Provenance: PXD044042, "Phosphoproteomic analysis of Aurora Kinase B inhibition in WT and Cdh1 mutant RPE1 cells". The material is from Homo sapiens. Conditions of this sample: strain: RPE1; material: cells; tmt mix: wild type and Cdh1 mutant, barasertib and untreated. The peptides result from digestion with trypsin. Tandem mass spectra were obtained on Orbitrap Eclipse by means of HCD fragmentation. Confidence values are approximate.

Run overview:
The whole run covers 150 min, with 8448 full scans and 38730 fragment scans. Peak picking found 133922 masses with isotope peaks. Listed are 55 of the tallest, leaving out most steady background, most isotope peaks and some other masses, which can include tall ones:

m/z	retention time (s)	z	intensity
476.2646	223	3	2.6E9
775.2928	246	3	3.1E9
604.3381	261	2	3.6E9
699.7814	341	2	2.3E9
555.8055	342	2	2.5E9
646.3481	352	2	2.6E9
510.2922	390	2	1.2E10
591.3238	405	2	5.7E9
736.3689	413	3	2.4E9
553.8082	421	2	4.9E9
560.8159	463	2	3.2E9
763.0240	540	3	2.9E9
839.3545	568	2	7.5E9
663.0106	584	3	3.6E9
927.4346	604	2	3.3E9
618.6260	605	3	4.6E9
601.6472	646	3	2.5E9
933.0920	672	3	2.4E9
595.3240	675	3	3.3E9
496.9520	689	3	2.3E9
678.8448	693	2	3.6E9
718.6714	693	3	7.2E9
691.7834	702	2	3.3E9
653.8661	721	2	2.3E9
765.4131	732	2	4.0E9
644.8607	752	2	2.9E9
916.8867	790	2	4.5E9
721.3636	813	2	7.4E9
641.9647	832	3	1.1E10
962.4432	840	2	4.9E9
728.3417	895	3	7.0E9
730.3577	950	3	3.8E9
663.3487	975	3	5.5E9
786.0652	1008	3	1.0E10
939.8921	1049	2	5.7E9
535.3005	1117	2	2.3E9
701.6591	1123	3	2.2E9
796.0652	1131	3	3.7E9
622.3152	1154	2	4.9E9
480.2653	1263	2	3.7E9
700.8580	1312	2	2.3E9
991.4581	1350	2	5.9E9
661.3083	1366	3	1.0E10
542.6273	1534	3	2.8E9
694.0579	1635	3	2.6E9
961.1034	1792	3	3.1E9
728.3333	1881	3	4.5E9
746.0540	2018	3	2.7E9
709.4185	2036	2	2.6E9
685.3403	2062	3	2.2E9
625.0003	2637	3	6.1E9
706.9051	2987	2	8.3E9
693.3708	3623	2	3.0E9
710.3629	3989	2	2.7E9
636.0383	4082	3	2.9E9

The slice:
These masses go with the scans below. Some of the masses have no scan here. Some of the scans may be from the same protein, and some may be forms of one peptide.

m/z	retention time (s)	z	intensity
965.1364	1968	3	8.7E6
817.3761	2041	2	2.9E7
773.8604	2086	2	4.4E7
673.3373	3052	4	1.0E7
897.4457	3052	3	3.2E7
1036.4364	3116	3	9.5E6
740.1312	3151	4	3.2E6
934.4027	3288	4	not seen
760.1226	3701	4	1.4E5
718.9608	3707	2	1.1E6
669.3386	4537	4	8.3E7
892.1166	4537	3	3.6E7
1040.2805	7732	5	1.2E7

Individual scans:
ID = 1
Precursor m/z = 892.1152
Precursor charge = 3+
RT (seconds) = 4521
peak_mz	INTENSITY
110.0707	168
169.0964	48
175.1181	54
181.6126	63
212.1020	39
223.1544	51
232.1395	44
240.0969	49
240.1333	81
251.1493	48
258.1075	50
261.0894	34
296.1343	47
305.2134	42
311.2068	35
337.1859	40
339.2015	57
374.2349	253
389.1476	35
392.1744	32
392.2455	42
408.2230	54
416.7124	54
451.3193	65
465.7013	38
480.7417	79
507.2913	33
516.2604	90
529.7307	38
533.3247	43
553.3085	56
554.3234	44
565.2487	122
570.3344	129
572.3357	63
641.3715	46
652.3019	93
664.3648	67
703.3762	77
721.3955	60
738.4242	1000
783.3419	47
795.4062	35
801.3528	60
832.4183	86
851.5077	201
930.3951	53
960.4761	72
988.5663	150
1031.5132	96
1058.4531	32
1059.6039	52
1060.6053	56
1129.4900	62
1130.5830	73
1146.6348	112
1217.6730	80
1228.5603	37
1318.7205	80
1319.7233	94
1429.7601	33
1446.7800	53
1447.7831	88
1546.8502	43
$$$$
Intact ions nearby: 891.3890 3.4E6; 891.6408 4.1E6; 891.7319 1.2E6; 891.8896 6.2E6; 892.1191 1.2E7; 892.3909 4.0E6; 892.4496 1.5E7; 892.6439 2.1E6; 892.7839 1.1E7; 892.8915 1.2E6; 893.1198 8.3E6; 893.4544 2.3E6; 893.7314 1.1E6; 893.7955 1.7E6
Annotation: 175.1181: y1 +R, 232.1395: y2 +G, 570.3344: y6, 641.3715: y7 +A, 738.4242: y8 +P, 851.5077: y9 +L, 988.5663: y10 +H, 1059.6039: y11 +A, 1146.6348: y12 +S, 1217.6730: y13 +A, 1318.7205: y14 +T, 1446.7800: y15 +Q, 801.3528: b4, 930.3951: b5 +E, 1058.4531: b6 +Q, 1129.4900: b7 +A, 1228.5603: b8 +V, 553.3085: y6-NH3, 721.3955: y8-NH3, 1429.7601: y15-NH3, 572.3357: b3-H3PO4, 652.3019: b3-H2O, 703.3762: b4-H3PO4, 783.3419: b4-H2O, 832.4183: b5-H3PO4, 960.4761: b6-H3PO4, 1031.5132: b7-H3PO4, 1130.5830: b8-H3PO4, 169.0964: internal-PA, 223.1544: internal-HL-CO, 240.0969: internal-EQ-H2O, 240.1333: internal-APA, 251.1493: internal-HL, 258.1075: internal-EQ, 261.0894: internal-ME, 296.1343: internal-SAH, 337.1859: internal-PAPA, 339.2015: internal-PAAV, 389.1476: internal-MEQ, 408.2230: internal-PAPAA, 507.2913: internal-PAPAAV, 110.0707: immonium H, 305.2134: tag ion, 1060.6053: y11 isotope, 1319.7233: y14 isotope, 1447.7831: y15 isotope
First choice: (+304.21)-S(+79.97)PTMEQAVQTASAHLPAPAAVGR
Conf.: 95%

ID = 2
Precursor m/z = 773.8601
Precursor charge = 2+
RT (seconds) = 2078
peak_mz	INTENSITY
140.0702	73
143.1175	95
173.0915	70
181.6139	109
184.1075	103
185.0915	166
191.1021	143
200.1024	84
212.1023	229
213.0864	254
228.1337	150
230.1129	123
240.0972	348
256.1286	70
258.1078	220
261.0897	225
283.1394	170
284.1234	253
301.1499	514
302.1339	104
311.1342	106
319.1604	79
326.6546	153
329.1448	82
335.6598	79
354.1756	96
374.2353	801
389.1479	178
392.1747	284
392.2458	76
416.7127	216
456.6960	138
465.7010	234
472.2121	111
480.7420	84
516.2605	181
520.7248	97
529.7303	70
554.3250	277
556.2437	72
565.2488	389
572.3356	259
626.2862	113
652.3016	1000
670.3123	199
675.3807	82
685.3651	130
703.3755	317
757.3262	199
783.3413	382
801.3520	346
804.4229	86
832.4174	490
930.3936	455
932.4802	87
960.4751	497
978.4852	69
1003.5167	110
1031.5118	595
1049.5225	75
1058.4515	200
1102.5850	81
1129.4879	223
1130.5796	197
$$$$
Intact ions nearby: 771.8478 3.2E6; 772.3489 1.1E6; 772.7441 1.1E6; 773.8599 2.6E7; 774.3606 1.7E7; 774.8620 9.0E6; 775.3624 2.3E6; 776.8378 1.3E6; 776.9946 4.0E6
Compared with scan 1, this peptide measures about 1127.62 Da lighter. Recurring here: that scan's b4, b5, b6 and b7. Moved by the same mass: that scan's y14 to 191.1021 (y2 here), y15 to 319.1604 (y3 here).
Annotation: 191.1021: y2 +TA, 319.1604: y3 +Q, 472.2121: b1 +(+304.21)-S(+79.97), 670.3123: b3 +PT, 801.3520: b4 +M, 930.3936: b5 +E, 1058.4515: b6 +Q, 1129.4879: b7 +A, 173.0915: y2-H2O, 301.1499: y3-H2O, 302.1339: y3-NH3, 572.3356: b3-H3PO4, 652.3016: b3-H2O, 703.3755: b4-H3PO4, 783.3413: b4-H2O, 832.4174: b5-H3PO4, 960.4751: b6-H3PO4, 1031.5118: b7-H3PO4, 1130.5796: b8-H3PO4, 200.1024: internal-QA, 212.1023: internal-QT-H2O, 228.1337: internal-VQ, 230.1129: internal-QT, 240.0972: internal-EQ-H2O, 258.1078: internal-EQ, 261.0897: internal-ME, 311.1342: internal-EQA-H2O, 329.1448: internal-EQA, 389.1479: internal-MEQ
First choice: (+304.21)-S(+79.97)PTMEQAVQTA
Conf.: 99%

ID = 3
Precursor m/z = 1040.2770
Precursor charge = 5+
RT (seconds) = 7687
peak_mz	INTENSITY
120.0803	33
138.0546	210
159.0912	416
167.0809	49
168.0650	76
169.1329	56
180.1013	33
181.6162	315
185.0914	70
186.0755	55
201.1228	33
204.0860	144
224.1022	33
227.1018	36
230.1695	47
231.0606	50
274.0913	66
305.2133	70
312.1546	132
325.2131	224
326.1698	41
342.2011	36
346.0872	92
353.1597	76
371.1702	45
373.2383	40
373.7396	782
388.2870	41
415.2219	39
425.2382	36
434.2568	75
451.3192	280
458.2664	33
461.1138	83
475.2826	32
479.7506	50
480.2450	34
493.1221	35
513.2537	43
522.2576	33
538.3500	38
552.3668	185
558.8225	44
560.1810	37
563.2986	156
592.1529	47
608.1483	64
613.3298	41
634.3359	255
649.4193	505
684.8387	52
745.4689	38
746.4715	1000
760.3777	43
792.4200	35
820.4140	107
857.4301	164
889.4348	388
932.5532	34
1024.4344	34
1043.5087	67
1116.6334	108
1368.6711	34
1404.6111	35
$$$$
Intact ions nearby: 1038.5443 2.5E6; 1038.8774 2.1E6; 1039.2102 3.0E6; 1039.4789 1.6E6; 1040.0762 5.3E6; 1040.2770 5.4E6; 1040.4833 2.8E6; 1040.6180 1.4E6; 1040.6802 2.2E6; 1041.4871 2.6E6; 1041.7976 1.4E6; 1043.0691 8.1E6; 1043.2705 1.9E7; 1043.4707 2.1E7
Annotation: no ion series assigned
First choice: no confident match

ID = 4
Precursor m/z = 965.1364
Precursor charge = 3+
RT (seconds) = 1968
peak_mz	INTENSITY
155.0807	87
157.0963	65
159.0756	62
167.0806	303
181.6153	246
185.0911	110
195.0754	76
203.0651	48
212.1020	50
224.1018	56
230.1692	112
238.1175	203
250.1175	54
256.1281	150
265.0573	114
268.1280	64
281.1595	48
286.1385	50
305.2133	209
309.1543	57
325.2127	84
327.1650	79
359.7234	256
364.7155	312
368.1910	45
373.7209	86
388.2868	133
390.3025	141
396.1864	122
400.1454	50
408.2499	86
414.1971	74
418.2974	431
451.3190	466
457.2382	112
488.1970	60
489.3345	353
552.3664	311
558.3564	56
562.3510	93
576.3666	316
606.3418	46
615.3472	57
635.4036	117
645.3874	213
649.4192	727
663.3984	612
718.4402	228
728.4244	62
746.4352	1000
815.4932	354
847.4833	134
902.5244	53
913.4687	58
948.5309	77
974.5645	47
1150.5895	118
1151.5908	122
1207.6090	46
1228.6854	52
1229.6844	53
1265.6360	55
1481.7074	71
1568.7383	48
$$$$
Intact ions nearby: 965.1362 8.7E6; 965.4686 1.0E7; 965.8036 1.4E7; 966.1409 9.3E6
Annotation: 451.3190: y1 +K(+304.21), 552.3664: y2 +T, 649.4192: y3 +P, 325.2127: y3 2+, 913.4687: y5 +PS(+79.97), 457.2382: y5 2+, 418.2974: b1 +(+304.21)-L, 489.3345: b2 +A, 576.3666: b3 +S, 663.3984: b4 +S, 847.4833: b6 +PS, 948.5309: b7 +T, 1150.5895: b9 +SD, 1207.6090: b10 +G, 718.4402: y4-H3PO4, 359.7234: y4-H3PO4 2+, 815.4932: y5-H3PO4, 408.2499: y5-H3PO4 2+, 902.5244: y6-H3PO4, 1228.6854: y10-H3PO4, 558.3564: b3-H2O, 645.3874: b4-H2O, 390.3025: a1, 635.4036: a4, 155.0807: internal-PG, 157.0963: internal-SP-CO, 159.0756: internal-AS, 167.0806: internal-SP-H2O, 185.0911: internal-SP, 203.0651: internal-SD, 238.1175: internal-PGT-H2O, 256.1281: internal-PGT, 265.0573: internal-PS(+79.97), 268.1280: internal-PST-H2O, 286.1385: internal-PST, 327.1650: internal-PGTA, 414.1971: internal-PGTAS, 488.1970: internal-PSTSD, 305.2133: tag ion, 1151.5908: b9 isotope, 1229.6844: y10-H3PO4 isotope
First choice: (+304.21)-LASSPSTSDGGTDSPGTASPS(+79.97)PTK(+304.21)
Conf.: 99%

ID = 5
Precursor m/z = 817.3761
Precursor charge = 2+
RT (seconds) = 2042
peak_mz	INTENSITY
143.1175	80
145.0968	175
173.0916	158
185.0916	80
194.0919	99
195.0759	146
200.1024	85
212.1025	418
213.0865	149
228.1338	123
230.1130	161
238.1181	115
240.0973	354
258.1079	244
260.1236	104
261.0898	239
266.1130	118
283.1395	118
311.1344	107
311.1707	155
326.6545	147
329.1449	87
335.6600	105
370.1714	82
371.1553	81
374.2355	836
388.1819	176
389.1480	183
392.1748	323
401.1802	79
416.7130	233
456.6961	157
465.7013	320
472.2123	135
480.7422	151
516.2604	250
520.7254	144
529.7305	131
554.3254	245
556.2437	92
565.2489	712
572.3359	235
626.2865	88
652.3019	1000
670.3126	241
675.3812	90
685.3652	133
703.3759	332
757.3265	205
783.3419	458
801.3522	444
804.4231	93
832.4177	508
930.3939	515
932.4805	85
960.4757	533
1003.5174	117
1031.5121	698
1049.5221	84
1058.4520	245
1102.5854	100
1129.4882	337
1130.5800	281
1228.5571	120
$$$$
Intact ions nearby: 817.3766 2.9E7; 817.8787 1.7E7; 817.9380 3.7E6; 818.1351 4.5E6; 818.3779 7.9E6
Relative to scan 2, the neutral mass is about 87.03 Da heavier. The peaks in common include scan 2's b1, b3, b4, b5, b6 and b7.
Annotation: 472.2123: b1 +(+304.21)-S(+79.97), 670.3126: b3 +PT, 801.3522: b4 +M, 930.3939: b5 +E, 1058.4520: b6 +Q, 1129.4882: b7 +A, 1228.5571: b8 +V, 260.1236: y3-H2O, 388.1819: y4-H2O, 572.3359: b3-H3PO4, 652.3019: b3-H2O, 703.3759: b4-H3PO4, 783.3419: b4-H2O, 832.4177: b5-H3PO4, 960.4757: b6-H3PO4, 1031.5121: b7-H3PO4, 1130.5800: b8-H3PO4, 145.0968: internal-TA-CO, 173.0916: internal-TA, 200.1024: internal-QA, 212.1025: internal-QT-H2O, 228.1338: internal-VQ, 230.1130: internal-QT, 240.0973: internal-EQ-H2O, 258.1079: internal-EQ, 261.0898: internal-ME, 311.1344: internal-EQA-H2O, 329.1449: internal-EQA, 389.1480: internal-MEQ
First choice: (+304.21)-S(+79.97)PTMEQAVQTAS
Conf.: 99%

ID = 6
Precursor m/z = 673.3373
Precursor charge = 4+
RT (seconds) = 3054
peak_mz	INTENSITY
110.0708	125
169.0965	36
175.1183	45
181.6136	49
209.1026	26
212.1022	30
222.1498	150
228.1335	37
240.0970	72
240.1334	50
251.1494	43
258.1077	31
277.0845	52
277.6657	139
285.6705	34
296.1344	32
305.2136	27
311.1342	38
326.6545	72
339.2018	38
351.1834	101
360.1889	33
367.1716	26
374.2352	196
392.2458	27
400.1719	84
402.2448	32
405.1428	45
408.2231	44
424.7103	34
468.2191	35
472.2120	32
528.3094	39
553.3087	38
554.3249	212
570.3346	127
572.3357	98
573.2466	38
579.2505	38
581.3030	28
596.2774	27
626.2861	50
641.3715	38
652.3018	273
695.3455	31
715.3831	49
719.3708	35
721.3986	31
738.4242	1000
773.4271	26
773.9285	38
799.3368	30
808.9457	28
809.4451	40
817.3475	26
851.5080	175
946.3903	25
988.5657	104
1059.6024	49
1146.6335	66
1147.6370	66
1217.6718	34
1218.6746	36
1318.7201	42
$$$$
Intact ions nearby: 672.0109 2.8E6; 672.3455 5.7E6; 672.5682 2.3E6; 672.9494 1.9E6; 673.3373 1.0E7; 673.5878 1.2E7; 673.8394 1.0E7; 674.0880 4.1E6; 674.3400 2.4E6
Against scan 1, the neutral mass is about 16.00 Da heavier. Shared peaks include that scan's y7, y8, y9, y10, y11, y12, y13 and y14. Shifted by that mass: scan 1's b4 to 817.3475, b5 to 946.3903.
Annotation: 175.1183: y1 +R, 402.2448: y4 +AVG, 570.3346: y6 +PA, 285.6705: y6 2+, 641.3715: y7 +A, 738.4242: y8 +P, 851.5080: y9 +L, 988.5657: y10 +H, 1059.6024: y11 +A, 1146.6335: y12 +S, 1217.6718: y13 +A, 1318.7201: y14 +T, 773.4271: y16 2+ +VQ, 808.9457: y17 2+ +A, 472.2120: b1 +(+304.21)-S(+79.97), 817.3475: b4 +PTM(+15.99), 946.3903: b5 +E, 553.3087: y6-NH3, 721.3986: y8-NH3, 715.3831: y15-NH3 2+, 572.3357: b3-H3PO4, 652.3018: b3-H2O, 719.3708: b4-H3PO4, 799.3368: b4-H2O, 169.0965: internal-PA, 209.1026: internal-AH, 228.1335: internal-VQ, 240.0970: internal-EQ-H2O, 240.1334: internal-APA, 251.1494: internal-HL, 258.1077: internal-EQ, 277.0845: internal-M(+15.99)E, 296.1344: internal-SAH, 339.2018: internal-PAAV, 367.1716: internal-ASAH, 405.1428: internal-M(+15.99)EQ, 408.2231: internal-PAPAA, 110.0708: immonium H, 305.2136: tag ion, 773.9285: y16 2+ isotope, 809.4451: y17 2+ isotope, 1147.6370: y12 isotope, 1218.6746: y13 isotope
First choice: (+304.21)-S(+79.97)PTM(+15.99)EQAVQTASAHLPAPAAVGR
Conf.: 98%

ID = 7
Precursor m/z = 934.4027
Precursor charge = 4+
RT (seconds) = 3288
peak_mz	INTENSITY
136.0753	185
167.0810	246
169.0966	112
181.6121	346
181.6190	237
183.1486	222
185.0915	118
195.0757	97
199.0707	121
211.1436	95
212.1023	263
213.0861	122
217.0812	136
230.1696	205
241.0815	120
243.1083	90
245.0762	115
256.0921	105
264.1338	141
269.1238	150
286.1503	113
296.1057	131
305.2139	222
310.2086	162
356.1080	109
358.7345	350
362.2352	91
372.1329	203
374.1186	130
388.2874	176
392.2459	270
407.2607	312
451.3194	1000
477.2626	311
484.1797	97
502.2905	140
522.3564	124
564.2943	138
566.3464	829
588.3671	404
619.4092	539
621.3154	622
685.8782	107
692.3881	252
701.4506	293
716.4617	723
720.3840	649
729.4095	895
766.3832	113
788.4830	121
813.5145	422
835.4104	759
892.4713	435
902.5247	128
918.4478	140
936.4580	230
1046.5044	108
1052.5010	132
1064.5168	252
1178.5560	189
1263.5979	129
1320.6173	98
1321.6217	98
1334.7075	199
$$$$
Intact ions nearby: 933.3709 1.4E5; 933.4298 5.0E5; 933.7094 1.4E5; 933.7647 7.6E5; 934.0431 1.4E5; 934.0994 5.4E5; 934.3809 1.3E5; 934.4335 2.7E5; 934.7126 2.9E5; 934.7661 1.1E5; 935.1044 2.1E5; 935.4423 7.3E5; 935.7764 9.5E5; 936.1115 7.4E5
Annotation: 451.3194: y1 +K(+304.21), 566.3464: y2 +D, 729.4095: y3 +Y, 892.4713: y4 +Y, 1052.5010: y5 +C(+57.02), 1263.5979: y7 +PN, 1320.6173: y8 +G, 362.2352: b1 +(+304.21)-G, 477.2626: b2 +D, 564.2943: b3 +S, 621.3154: b4 +G, 720.3840: b5 +V, 835.4104: b6 +D, 936.4580: b7 +T, 1064.5168: b8 +Q, 1178.5560: b9 +N, 918.4478: b7-H2O, 1046.5044: b8-H2O, 692.3881: a5, 183.1486: internal-PL-CO, 185.0915: internal-DP-CO, 199.0707: internal-DT-H2O, 211.1436: internal-PL, 212.1023: internal-PN, 213.0861: internal-DP, 217.0812: internal-DT, 243.1083: internal-QN, 245.0762: internal-DE, 269.1238: internal-GPN, 356.1080: internal-DEE-H2O, 372.1329: internal-PNC(+57.02), 374.1186: internal-DEE, 136.0753: immonium Y, 305.2139: tag ion, 1321.6217: y8 isotope
First choice: (+304.21)-GDSGVDTQNS(+79.97)EGNADEEDPLGPNC(+57.02)YYDK(+304.21)
Conf.: 99%

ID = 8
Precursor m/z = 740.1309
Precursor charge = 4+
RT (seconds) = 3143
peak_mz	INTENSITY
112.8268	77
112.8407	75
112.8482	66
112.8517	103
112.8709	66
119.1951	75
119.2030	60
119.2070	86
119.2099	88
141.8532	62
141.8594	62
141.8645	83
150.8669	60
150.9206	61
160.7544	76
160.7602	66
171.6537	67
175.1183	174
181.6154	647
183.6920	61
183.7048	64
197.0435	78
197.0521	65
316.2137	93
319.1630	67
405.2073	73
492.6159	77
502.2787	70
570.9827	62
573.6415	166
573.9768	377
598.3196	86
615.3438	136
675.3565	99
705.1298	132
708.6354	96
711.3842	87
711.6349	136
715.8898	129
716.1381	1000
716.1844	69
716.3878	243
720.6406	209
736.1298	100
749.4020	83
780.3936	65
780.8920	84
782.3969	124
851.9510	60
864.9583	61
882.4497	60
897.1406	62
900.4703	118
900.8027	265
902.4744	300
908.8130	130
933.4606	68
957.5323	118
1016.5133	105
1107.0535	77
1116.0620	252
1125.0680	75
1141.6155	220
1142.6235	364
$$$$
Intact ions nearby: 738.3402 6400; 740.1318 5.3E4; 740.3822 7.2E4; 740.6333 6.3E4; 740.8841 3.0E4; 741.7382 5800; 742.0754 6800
Annotation: 175.1183: y1 +R, 405.2073: y3 +TE, 615.3438: y5 +PL, 957.5323: y9, 1141.6155: y11 +PS, 316.2137: b3 2+ +(+304.21)-VAR, 598.3196: y5-NH3
First choice: (+304.21)-VARPTSSEVDRFS(+79.97)PSGSVVPLTER
Conf.: 30%
Other candidates: (+304.21)-VARPTS(+79.97)SEVDRFSPSGSVVPLTER (confidence 25%); (+304.21)-VARPT(+79.97)SSEVDRFSPSGSVVPLTER (confidence 15%); (+304.21)-VARPTSS(+79.97)EVDRFSPSGSVVPLTER (confidence 15%)
The peaks do not settle the modification site.

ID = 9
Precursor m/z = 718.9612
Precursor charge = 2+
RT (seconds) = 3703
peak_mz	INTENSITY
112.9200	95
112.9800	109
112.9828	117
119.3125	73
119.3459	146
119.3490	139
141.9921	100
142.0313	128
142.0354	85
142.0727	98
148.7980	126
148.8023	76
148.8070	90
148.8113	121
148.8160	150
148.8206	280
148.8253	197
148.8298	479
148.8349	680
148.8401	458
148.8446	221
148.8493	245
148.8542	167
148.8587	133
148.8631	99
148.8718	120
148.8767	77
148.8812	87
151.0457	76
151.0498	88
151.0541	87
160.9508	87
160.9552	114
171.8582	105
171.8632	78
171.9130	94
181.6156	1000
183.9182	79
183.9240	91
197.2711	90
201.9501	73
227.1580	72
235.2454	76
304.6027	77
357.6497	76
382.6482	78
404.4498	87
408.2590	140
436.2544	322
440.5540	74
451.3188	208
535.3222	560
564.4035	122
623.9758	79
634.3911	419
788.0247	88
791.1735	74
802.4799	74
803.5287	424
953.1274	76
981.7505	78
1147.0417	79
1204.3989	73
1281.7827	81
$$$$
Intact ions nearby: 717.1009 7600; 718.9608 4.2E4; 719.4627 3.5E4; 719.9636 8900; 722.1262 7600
Annotation: 451.3188: y1 +K(+304.21), 564.4035: y2 +L, 803.5287: y5 +PAA, 436.2544: b1 +(+304.21)-M, 535.3222: b2 +V, 634.3911: b3 +V, 802.4799: b5 +PA, 408.2590: a1
First choice: (+304.21)-MVVPAALK(+304.21)
Conf.: 99%

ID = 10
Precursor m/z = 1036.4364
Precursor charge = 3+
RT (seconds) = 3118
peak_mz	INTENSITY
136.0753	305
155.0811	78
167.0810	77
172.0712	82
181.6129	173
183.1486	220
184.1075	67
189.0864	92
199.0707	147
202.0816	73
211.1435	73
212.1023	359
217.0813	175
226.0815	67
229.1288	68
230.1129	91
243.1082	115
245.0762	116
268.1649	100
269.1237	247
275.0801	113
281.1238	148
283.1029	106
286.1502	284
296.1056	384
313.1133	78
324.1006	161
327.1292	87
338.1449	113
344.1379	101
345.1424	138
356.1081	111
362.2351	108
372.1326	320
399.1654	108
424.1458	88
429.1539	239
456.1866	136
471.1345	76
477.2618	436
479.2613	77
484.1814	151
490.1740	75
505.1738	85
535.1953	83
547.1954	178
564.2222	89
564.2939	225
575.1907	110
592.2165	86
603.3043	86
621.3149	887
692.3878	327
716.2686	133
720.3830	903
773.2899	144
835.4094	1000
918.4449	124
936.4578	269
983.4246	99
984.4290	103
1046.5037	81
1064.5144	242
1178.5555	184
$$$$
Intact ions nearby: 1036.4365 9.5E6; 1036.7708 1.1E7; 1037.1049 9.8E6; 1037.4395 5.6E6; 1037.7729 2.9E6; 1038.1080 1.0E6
Compared with scan 7, the neutral mass is about 627.29 Da lighter. Shared peaks include that scan's b2, b3, b4, b5, b6, b7, b8 and b9.
Annotation: 345.1424: y2 +YY, 505.1738: y3 +C(+57.02), 716.2686: y5 +PN, 773.2899: y6 +G, 983.4246: y8 +PL, 362.2351: b1 +(+304.21)-G, 477.2618: b2 +D, 564.2939: b3 +S, 621.3149: b4 +G, 720.3830: b5 +V, 835.4094: b6 +D, 936.4578: b7 +T, 1064.5144: b8 +Q, 1178.5555: b9 +N, 603.3043: b4-H2O, 918.4449: b7-H2O, 1046.5037: b8-H2O, 692.3878: a5, 155.0811: internal-GP, 172.0712: internal-GN, 183.1486: internal-PL-CO, 184.1075: internal-PN-CO, 189.0864: internal-DT-CO, 199.0707: internal-DT-H2O, 202.0816: internal-NS, 211.1435: internal-PL, 212.1023: internal-PN, 217.0813: internal-DT, 230.1129: internal-TQ, 243.1082: internal-QN, 245.0762: internal-DE, 268.1649: internal-PLG, 269.1237: internal-GPN, 275.0801: internal-NC(+57.02), 296.1056: internal-C(+57.02)Y-CO, 324.1006: internal-C(+57.02)Y, 372.1326: internal-PNC(+57.02), 429.1539: internal-GPNC(+57.02), 479.2613: internal-PLGPN, 535.1953: internal-PNC(+57.02)Y, 136.0753: immonium Y, 984.4290: y8 isotope
First choice: (+304.21)-GDSGVDTQNSEGNADEEDPLGPNC(+57.02)YY
Conf.: 99%

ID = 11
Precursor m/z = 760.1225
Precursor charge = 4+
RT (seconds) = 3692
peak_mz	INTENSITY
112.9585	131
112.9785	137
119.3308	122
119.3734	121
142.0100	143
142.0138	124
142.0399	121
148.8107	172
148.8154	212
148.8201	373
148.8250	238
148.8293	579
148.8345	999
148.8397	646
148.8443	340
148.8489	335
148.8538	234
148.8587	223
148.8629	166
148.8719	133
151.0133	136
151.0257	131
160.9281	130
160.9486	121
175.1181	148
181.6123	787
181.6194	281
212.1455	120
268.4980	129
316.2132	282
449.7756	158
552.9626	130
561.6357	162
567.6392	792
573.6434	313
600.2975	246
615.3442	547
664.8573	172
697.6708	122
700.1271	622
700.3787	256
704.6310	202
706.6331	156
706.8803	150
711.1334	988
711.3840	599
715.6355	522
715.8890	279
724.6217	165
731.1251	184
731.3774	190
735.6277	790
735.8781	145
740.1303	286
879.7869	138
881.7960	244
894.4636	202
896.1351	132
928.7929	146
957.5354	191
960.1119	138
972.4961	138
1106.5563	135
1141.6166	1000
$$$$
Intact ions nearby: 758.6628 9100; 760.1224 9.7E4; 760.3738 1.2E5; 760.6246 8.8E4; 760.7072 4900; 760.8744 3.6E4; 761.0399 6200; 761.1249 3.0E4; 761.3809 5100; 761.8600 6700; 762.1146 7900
Annotation: 175.1181: y1 +R, 615.3442: y5, 957.5354: y9, 1141.6166: y11 +PS, 316.2132: b3 2+ +(+304.21)-VAR, 972.4961: y18-H3PO4 2+, 449.7756: b6-H3PO4 2+, 664.8573: b10-H3PO4 2+, 735.6277: precursor-H3PO4 4+, 735.8781: precursor-H3PO4 4+ isotope
First choice: (+304.21)-VARPTS(+79.97)SEVDRFS(+79.97)PSGSVVPLTER
Conf.: 65%
Other candidates: (+304.21)-VARPT(+79.97)SSEVDRFS(+79.97)PSGSVVPLTER (confidence 15%)
The peaks do not settle the modification site.

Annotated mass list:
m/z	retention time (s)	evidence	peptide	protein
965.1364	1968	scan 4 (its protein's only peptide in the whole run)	(+304.21)-LASSPSTSDGGTDSPGTASPS(+79.97)PTK(+304.21)	KCTD3 (rests on one peptide)
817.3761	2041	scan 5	(+304.21)-S(+79.97)PTMEQAVQTAS	LSM14A
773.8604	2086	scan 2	(+304.21)-S(+79.97)PTMEQAVQTA	LSM14A
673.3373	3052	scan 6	(+304.21)-S(+79.97)PTM(+15.99)EQAVQTASAHLPAPAAVGR	LSM14A
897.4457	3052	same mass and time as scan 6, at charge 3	(+304.21)-S(+79.97)PTM(+15.99)EQAVQTASAHLPAPAAVGR	LSM14A
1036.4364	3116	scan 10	(+304.21)-GDSGVDTQNSEGNADEEDPLGPNC(+57.02)YY	LSM14A
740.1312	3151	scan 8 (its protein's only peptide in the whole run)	(+304.21)-VARPTSSEVDRFS(+79.97)PSGSVVPLTER (site uncertain)	ZBTB37 (rests on one peptide)
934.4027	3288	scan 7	(+304.21)-GDSGVDTQNS(+79.97)EGNADEEDPLGPNC(+57.02)YYDK(+304.21)	LSM14A
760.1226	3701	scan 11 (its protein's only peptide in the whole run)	(+304.21)-VARPTS(+79.97)SEVDRFS(+79.97)PSGSVVPLTER (uncertain)	ZBTB37, if the peptide is right (rests on one peptide)
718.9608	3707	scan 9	(+304.21)-MVVPAALK(+304.21)	RPL13A (or a close relative)
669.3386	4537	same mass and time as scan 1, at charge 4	(+304.21)-S(+79.97)PTMEQAVQTASAHLPAPAAVGR	LSM14A
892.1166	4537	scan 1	(+304.21)-S(+79.97)PTMEQAVQTASAHLPAPAAVGR	LSM14A
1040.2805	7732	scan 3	not assigned	-

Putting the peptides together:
- Scans 1, 2, 5, 6, 7 and 10: 5 peptides of Protein LSM14 homolog A (LSM14A, Q8ND56). These scans cover residues 192-214 and 338-365 of its 463 residues.